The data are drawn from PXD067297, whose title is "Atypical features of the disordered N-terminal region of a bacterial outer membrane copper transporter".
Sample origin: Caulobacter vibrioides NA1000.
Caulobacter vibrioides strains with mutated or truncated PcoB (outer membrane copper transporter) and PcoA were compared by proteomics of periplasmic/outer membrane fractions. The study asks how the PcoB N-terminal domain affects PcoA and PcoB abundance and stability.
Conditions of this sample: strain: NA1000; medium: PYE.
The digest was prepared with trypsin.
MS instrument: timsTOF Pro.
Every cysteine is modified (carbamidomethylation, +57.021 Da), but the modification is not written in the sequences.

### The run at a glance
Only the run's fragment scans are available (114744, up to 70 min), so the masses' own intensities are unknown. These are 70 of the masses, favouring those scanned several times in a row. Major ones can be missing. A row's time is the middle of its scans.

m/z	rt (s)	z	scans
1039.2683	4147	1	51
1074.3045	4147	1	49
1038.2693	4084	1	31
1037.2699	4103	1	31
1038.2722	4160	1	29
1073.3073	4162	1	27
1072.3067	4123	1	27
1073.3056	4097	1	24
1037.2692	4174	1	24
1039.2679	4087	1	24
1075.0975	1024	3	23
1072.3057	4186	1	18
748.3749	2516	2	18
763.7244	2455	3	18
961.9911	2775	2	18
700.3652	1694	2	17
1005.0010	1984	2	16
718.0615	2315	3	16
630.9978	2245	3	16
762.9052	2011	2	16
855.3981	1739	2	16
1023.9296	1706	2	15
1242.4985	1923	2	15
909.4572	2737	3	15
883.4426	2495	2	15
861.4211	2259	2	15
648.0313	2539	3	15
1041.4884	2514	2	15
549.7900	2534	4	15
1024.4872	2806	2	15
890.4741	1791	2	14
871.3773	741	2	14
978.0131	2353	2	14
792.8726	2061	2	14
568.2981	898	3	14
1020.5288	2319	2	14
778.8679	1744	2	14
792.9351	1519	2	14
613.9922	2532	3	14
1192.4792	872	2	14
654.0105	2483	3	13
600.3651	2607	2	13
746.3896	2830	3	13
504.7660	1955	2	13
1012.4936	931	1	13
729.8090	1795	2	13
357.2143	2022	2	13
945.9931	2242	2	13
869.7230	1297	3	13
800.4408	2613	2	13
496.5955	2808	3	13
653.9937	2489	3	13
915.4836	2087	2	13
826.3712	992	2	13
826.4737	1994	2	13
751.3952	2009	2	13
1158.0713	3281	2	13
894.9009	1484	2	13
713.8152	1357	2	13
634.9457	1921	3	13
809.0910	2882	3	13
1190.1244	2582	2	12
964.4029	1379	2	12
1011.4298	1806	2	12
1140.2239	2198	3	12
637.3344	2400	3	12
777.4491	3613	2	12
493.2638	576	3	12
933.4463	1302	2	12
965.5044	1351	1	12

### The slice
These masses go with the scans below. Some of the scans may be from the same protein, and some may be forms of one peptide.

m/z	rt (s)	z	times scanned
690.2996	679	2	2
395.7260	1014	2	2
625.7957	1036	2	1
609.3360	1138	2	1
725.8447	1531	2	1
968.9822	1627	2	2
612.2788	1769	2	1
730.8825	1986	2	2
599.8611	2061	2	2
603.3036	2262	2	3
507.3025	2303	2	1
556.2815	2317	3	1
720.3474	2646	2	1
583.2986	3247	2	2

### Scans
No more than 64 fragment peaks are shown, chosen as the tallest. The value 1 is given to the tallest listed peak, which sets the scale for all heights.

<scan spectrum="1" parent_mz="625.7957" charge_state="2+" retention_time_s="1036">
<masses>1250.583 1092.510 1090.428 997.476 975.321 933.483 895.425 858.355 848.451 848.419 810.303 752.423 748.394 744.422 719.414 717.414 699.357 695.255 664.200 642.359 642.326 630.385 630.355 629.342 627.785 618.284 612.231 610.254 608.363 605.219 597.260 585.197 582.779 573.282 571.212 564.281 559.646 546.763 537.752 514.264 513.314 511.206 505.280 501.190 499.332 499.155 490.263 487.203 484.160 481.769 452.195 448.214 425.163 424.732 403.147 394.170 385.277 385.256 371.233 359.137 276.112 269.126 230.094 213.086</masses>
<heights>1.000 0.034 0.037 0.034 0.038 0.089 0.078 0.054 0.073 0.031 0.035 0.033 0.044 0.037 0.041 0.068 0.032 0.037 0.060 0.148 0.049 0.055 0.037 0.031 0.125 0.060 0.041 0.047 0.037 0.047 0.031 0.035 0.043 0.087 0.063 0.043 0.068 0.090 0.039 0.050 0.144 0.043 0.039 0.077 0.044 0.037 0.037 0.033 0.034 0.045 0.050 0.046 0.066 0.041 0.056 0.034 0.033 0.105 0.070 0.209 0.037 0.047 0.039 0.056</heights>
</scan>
Peaks accounted for:
y3 +PVR 371.233
y4 +K 499.332
y5 +M 630.385
y6 +S 717.414
y7 +M 848.451
y7++ 424.732
y9 +DE 1092.510
y9++ 546.763
b4 403.147
y9-H2O++ 537.752
y10-H2O++ 573.282
parent 1250.583
What it could be:
#1 SADEMSMKPVR - probable

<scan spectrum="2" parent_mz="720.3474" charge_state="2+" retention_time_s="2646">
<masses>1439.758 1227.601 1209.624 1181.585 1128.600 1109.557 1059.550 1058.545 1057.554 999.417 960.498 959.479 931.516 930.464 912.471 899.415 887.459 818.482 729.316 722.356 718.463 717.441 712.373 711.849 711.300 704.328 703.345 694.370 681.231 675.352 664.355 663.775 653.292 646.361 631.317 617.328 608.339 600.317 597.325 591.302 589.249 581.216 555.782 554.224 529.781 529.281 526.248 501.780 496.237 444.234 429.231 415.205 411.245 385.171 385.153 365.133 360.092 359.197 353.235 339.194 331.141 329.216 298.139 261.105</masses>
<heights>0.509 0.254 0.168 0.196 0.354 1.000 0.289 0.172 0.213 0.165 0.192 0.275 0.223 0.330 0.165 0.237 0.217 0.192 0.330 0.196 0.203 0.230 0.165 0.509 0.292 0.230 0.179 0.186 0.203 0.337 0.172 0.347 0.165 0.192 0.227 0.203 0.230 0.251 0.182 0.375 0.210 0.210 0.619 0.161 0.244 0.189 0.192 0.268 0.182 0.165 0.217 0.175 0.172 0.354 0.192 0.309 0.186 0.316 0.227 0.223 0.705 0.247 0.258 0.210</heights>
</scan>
Peaks accounted for:
y2 +WC 365.133
y6 729.316
y8 +GL 899.415
y10 +PL 1109.557
b3 +QMA 331.141
b12++ 631.317
b7-NH3 694.370
b9-H2O 887.459
b9-H2O++ 444.234
b10-NH3 959.479
b11-H2O 1057.554
b11-NH3 1058.545
b11-H2O++ 529.281
b11-NH3++ 529.781
parent-NH3++ 711.849
What it could be:
#1 QMAPLGLGHAVWC - uncertain

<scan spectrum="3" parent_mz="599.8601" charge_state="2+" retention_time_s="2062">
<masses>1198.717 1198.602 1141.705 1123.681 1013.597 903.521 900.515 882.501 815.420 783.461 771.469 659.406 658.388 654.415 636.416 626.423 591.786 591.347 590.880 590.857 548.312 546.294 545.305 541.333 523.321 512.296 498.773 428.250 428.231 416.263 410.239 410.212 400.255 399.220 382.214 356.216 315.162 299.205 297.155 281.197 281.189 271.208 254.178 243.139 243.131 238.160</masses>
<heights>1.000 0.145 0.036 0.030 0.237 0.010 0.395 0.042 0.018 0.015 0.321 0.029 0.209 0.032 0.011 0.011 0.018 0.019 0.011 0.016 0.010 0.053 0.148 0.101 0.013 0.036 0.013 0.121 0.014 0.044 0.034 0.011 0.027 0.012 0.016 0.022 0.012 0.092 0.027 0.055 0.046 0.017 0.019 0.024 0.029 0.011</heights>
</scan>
Peaks accounted for:
y3 +QLR 416.263
y4 +E 545.305
y5 +L 658.388
y6 +I 771.469
y7 +E 900.515
y8 +I 1013.597
y9 +K 1141.705
b3 +GKI 299.205
b4 +E 428.250
b5 +I 541.333
b6 +L 654.415
b7 +E 783.461
y7-H2O 882.501
y9-H2O 1123.681
b3-H2O 281.197
b4-H2O 410.239
b5-H2O 523.321
a4 400.255
a6 626.423
parent-H2O++ 590.857
parent-NH3++ 591.347
parent 1198.717
internal IEI 356.216
What it could be:
#1 GKIEILEQLR - secure

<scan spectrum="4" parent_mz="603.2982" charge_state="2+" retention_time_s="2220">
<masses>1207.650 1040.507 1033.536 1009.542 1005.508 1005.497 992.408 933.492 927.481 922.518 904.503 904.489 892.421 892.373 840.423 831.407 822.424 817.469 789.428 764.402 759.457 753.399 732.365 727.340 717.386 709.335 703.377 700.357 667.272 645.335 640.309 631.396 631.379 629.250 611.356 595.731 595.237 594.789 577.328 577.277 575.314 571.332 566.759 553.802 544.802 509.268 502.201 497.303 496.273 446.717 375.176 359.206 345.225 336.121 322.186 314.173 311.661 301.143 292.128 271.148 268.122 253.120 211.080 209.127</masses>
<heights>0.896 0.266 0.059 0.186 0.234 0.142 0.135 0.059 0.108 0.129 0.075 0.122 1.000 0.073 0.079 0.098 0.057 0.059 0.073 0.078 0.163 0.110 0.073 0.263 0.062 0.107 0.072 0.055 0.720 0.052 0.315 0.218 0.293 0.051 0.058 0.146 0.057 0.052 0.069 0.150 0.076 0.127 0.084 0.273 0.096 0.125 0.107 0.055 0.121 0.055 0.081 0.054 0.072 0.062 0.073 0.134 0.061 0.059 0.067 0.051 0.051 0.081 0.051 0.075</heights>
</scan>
Peaks accounted for:
y2 +SF 253.120
y6 667.272
y8 +PK 892.421
y8++ 446.717
y9 +L 1005.508
b3 +AEL 314.173
b8 822.424
b10 +MS 1040.507
parent-NH3++ 594.789
internal PKPGE 509.268
internal PKPGEM 640.309
What it could be:
#1 AELPKPGEMSF - secure

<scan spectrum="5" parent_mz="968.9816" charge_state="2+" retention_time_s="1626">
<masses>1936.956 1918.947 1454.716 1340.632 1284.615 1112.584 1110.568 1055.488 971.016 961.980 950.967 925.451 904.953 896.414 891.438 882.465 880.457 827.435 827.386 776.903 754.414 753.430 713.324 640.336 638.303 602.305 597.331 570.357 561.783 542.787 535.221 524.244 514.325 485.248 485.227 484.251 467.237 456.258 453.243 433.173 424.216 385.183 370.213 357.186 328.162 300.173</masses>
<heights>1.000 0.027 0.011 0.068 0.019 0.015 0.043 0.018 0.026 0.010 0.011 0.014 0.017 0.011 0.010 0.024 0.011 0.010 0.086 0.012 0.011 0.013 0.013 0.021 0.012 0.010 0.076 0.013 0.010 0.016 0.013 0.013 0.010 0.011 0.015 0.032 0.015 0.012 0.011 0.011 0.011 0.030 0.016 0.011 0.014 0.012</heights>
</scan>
Peaks accounted for:
y7 827.386
y9 +EV 1055.488
y12 +GVE 1340.632
y14++ +VI 776.903
b5 385.183
b6 +V 484.251
b7 +I 597.331
b9 +GV 753.430
b10 +E 882.465
b12 +EV 1110.568
y6-NH3 713.324
a5 357.186
a6 456.258
parent 1936.956
internal GGNV 328.162
What it could be:
#1 VGGGNVIGVEEVPESETHK - probable

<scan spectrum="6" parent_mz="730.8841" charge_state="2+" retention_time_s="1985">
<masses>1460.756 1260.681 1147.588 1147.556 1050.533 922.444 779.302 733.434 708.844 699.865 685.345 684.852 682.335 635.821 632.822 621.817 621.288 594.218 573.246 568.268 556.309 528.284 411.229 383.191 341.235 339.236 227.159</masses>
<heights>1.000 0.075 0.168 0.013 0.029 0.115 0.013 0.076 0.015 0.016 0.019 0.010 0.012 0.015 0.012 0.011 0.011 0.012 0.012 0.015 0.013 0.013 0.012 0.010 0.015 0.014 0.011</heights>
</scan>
Against scan 4, the neutral mass is about 255.17 Da heavier. Moved by the same mass: that scan's y6 to 922.444 (y8 here), y8 to 1147.588 (y10 here), y9 to 1260.681 (y11 here).
Peaks accounted for:
y8 922.444
y9 +K 1050.533
y10 +P 1147.588
y11 +L 1260.681
b4 411.229
parent 1460.756
internal LPK 339.236
What it could be:
#1 AELPKPGEMSFVR - probable

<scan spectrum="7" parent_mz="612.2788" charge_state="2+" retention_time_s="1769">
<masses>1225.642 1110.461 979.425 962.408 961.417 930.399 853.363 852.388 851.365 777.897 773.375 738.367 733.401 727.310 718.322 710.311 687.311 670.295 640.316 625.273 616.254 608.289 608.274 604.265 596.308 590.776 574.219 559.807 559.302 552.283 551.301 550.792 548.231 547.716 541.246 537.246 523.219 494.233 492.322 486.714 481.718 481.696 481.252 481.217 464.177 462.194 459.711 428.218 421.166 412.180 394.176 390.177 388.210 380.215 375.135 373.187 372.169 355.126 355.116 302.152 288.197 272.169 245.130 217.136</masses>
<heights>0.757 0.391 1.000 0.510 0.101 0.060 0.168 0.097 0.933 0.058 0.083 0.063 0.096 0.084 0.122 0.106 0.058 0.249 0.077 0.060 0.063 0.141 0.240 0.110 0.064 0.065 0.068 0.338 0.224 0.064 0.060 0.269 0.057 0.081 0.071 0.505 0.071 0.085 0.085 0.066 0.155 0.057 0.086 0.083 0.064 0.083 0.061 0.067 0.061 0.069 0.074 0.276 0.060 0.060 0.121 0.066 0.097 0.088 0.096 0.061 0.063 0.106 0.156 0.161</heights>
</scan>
Peaks accounted for:
y3 +HAY 390.177
y4 +F 537.246
y5 +A 608.289
y7 +DQ 851.365
y8 +Q 979.425
y9 +M 1110.461
b2 +LM 245.130
b3 +Q 373.187
b6 +DQA 687.311
y3-H2O 372.169
y8-H2O 961.417
y8-NH3 962.408
y8-H2O++ 481.217
y8-NH3++ 481.696
b6-NH3 670.295
a2 217.136
internal MQD 375.135
internal DQAF 462.194
What it could be:
#1 LMQDQAFHAY - secure

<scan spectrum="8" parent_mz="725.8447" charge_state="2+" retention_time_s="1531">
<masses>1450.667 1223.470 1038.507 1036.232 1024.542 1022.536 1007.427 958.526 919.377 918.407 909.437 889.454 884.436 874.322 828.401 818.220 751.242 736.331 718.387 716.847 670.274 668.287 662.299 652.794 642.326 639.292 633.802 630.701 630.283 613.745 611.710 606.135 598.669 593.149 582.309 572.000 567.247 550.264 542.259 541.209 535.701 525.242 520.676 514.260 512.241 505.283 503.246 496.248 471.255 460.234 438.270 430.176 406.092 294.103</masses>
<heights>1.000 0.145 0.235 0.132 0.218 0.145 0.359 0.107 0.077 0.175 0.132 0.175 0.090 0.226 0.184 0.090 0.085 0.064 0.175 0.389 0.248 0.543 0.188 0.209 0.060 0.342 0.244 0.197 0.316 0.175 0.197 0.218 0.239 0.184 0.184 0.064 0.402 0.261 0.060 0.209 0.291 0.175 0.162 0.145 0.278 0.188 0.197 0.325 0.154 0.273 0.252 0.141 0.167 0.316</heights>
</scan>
Peaks accounted for:
y5 567.247
y6 +T 668.287
y8 +QL 909.437
y9 +I 1022.536
b6 542.259
b9 +QLT 884.436
y9-CH4SO 958.526
y9-NH3++ 503.246
a6 514.260
parent-H2O++ 716.847
What it could be:
#1 GAGNEIQLTDSM(+15.99)AK - probable

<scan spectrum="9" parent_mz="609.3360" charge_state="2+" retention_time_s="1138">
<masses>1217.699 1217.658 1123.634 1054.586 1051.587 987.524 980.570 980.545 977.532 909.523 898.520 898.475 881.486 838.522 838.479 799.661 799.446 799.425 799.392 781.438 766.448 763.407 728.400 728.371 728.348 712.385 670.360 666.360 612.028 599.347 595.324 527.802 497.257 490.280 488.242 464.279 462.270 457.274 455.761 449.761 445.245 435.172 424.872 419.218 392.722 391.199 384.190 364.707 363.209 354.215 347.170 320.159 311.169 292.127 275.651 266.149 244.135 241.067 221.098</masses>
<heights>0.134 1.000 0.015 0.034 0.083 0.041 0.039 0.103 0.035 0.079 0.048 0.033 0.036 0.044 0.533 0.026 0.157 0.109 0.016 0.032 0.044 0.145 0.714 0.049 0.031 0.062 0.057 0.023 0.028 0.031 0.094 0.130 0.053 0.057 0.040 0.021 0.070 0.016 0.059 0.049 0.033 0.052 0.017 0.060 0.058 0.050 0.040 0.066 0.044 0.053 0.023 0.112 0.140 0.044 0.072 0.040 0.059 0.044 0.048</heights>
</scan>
Peaks accounted for:
y3 +DGR 347.170
y7 728.400
y7++ 364.707
y8 +A 799.446
y9 +V 898.520
y9++ 449.761
y11 +GV 1054.586
y11++ 527.802
b3 +YGV 320.159
y8-H2O 781.438
y9-NH3 881.486
y10-NH3 980.545
y10-H2O++ 490.280
internal APGK 354.215
What it could be:
#1 YGVVAPGKVDGR - probable

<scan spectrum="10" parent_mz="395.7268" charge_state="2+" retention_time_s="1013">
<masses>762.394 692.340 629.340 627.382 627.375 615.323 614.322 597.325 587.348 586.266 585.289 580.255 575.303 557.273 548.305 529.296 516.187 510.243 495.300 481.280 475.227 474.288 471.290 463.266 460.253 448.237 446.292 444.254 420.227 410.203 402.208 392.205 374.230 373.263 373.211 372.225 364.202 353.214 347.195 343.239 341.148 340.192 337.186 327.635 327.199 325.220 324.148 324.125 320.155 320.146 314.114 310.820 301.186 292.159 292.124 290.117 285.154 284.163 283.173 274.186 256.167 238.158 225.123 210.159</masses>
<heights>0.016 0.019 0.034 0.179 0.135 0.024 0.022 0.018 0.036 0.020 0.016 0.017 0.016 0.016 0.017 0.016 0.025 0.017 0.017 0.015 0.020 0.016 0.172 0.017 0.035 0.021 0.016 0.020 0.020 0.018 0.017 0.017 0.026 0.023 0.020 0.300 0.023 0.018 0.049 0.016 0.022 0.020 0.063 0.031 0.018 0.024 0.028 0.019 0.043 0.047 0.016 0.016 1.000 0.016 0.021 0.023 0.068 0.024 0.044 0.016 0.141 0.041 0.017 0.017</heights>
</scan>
Against scan 9, this peptide measures about 427.22 Da lighter. Shared peaks include scan 9's b3. Moved by the same mass: that scan's y7 to 301.186 (y3 here), y8 to 372.225 (y4 here), y9 to 471.290 (y5 here), y11 to 627.382 (y7 here).
Peaks accounted for:
y3 +PGK 301.186
y4 +A 372.225
y5 +V 471.290
y7 +GV 627.382
b3 +YGV 320.155
y3-H2O 283.173
y3-NH3 284.163
internal GVV 256.167
internal GVVA 327.199
What it could be:
#1 YGVVAPGK - probable

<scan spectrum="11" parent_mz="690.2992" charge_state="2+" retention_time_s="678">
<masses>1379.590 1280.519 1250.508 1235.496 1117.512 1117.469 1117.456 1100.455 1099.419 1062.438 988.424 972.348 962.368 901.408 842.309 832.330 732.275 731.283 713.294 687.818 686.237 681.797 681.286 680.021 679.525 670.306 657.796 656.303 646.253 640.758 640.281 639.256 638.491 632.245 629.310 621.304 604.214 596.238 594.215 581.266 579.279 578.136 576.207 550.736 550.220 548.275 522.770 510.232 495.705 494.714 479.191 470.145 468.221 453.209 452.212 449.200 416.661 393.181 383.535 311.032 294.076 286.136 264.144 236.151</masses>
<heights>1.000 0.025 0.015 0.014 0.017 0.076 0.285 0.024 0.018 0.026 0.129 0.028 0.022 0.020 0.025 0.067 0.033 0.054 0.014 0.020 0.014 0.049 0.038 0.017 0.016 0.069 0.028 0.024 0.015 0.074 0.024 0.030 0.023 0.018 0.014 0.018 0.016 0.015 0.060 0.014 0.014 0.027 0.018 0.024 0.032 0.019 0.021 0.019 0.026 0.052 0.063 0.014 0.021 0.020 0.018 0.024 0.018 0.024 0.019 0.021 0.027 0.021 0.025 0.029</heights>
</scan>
Peaks accounted for:
y4 479.191
y5 +D 594.215
y6 +H 731.283
y7 +T 832.330
y7++ 416.661
y9 +GV 988.424
y9++ 494.714
y10 +E 1117.456
y11 +Y 1280.519
y11++ 640.758
b4 449.200
b5 +V 548.275
b8 +THD 901.408
y5-H2O 576.207
y10-H2O++ 550.220
y11-NH3++ 632.245
b10-H2O 1100.455
b10-H2O++ 550.736
parent-H2O++ 681.286
parent-NH3++ 681.797
parent 1379.590
internal VTHD 453.209
internal HDCG 470.145
What it could be:
#1 VYEGVTHDCGDK - secure

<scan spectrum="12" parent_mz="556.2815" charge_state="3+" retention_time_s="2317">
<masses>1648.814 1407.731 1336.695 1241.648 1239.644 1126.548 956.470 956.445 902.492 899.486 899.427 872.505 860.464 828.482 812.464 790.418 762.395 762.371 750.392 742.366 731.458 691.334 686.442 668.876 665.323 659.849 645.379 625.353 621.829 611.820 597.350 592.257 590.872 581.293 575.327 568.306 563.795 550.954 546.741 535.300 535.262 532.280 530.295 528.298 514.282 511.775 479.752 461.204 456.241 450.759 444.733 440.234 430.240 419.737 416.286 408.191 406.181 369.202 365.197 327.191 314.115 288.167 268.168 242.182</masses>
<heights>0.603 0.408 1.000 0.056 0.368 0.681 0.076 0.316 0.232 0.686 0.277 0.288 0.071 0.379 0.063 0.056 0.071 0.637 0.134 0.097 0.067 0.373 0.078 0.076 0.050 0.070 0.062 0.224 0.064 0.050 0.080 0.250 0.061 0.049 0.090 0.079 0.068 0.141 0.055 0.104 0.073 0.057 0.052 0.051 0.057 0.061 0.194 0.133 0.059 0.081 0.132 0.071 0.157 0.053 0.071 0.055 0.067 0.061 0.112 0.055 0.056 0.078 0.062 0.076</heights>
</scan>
Peaks accounted for:
y3 +CAR 406.181
y4 +W 592.257
y5 +V 691.334
y6 +A 762.371
y7 +H 899.427
y8 +G 956.445
y9++ +L 535.262
y10 +G 1126.548
y11 +L 1239.644
y12 +P 1336.695
y13 +A 1407.731
y11-NH3++ 611.820
b3-NH3 314.115
b8-H2O 750.392
b10-H2O++ 479.752
internal PLGLGH 575.327
What it could be:
#1 QMAPLGLGHAVWCAR - secure

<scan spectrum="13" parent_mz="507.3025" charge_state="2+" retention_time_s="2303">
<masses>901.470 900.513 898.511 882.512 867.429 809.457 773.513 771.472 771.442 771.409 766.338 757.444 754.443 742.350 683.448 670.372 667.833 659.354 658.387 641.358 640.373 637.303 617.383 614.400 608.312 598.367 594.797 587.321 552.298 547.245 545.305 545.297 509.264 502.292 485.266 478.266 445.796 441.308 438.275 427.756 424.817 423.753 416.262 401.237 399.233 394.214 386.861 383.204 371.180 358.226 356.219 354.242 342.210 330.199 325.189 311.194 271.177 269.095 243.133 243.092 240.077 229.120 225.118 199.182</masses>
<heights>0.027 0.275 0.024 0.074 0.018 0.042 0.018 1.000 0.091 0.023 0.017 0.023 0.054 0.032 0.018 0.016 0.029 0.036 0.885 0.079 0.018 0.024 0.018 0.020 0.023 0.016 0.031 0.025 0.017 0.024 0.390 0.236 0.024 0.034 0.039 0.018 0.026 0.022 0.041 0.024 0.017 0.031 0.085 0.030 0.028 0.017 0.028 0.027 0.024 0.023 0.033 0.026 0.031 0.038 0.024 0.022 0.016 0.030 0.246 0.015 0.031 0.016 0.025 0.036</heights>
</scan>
Relative to scan 3, this peptide measures about 185.12 Da lighter. Recurring here: scan 3's y3, y4, y5, y6 and y7. Moved by the same mass: scan 3's b4 to 243.133 (b2 here), b5 to 356.219 (b3 here).
Peaks accounted for:
y3 +QLR 416.262
y4 +E 545.305
y5 +L 658.387
y6 +I 771.472
y7 +E 900.513
b2 +IE 243.133
b3 +I 356.219
y2-NH3 271.177
y3-NH3 399.233
y5-H2O 640.373
y5-NH3 641.358
y6-NH3 754.443
y7-H2O 882.512
What it could be:
#1 IEILEQLR - secure

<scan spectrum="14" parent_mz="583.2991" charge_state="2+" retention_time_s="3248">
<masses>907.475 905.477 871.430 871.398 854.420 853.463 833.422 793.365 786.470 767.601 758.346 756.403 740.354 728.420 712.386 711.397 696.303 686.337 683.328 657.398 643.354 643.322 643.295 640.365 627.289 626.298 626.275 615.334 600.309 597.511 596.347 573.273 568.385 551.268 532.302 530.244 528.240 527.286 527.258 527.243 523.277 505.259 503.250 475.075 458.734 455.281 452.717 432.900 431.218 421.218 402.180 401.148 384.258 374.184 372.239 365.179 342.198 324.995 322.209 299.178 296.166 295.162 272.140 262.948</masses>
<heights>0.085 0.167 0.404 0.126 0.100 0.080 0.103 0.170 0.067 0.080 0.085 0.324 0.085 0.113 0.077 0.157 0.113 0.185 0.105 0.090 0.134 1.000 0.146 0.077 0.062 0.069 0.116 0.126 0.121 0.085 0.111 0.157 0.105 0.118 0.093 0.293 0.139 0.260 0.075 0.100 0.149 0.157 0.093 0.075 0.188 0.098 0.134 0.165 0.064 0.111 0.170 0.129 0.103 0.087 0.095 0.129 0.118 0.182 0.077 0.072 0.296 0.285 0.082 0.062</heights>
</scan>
Peaks accounted for:
y2 +LY 295.162
y4 +ID 523.277
b4 402.180
b5 +Q 530.244
b6 +L 643.322
b7 +I 756.403
b8 +D 871.430
y4-H2O 505.259
b6-NH3 626.298
b8-NH3 854.420
a4 374.184
What it could be:
#1 ACLGQLIDLY - probable

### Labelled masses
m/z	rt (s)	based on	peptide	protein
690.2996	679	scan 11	VYEGVTHDCGDK	UTP--glucose-1-phosphate uridylyltransferase (A0A0H3CCD6)
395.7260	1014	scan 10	YGVVAPGK	UTP--glucose-1-phosphate uridylyltransferase (A0A0H3CCD6)
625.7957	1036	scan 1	SADEMSMKPVR	UTP--glucose-1-phosphate uridylyltransferase (A0A0H3CCD6)
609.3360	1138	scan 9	YGVVAPGKVDGR	UTP--glucose-1-phosphate uridylyltransferase (A0A0H3CCD6)
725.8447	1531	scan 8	GAGNEIQLTDSM(+15.99)AK	UTP--glucose-1-phosphate uridylyltransferase (A0A0H3CCD6)
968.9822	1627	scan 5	VGGGNVIGVEEVPESETHK	UTP--glucose-1-phosphate uridylyltransferase (A0A0H3CCD6)
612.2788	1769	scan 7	LMQDQAFHAY	UTP--glucose-1-phosphate uridylyltransferase (A0A0H3CCD6)
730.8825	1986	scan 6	AELPKPGEMSFVR	UTP--glucose-1-phosphate uridylyltransferase (A0A0H3CCD6)
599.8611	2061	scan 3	GKIEILEQLR	UTP--glucose-1-phosphate uridylyltransferase (A0A0H3CCD6)
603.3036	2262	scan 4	AELPKPGEMSF	UTP--glucose-1-phosphate uridylyltransferase (A0A0H3CCD6)
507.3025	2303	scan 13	IEILEQLR	UTP--glucose-1-phosphate uridylyltransferase (A0A0H3CCD6)
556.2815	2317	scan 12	QMAPLGLGHAVWCAR	UTP--glucose-1-phosphate uridylyltransferase (A0A0H3CCD6)
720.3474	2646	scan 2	QMAPLGLGHAVWC (only a guess)	UTP--glucose-1-phosphate uridylyltransferase (A0A0H3CCD6), if the peptide is right
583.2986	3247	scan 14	ACLGQLIDLY	UTP--glucose-1-phosphate uridylyltransferase (A0A0H3CCD6)

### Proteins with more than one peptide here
- Scans 1, 3, 4, 5, 6, 7, 8, 9, 10, 11, 12, 13 and 14: 13 peptides of UTP--glucose-1-phosphate uridylyltransferase (CCNA_03752, A0A0H3CCD6). These scans cover residues 2-12, 89-126, 148-157, 160-190 and 232-267 of its 298 residues. Scan 2 may belong here too.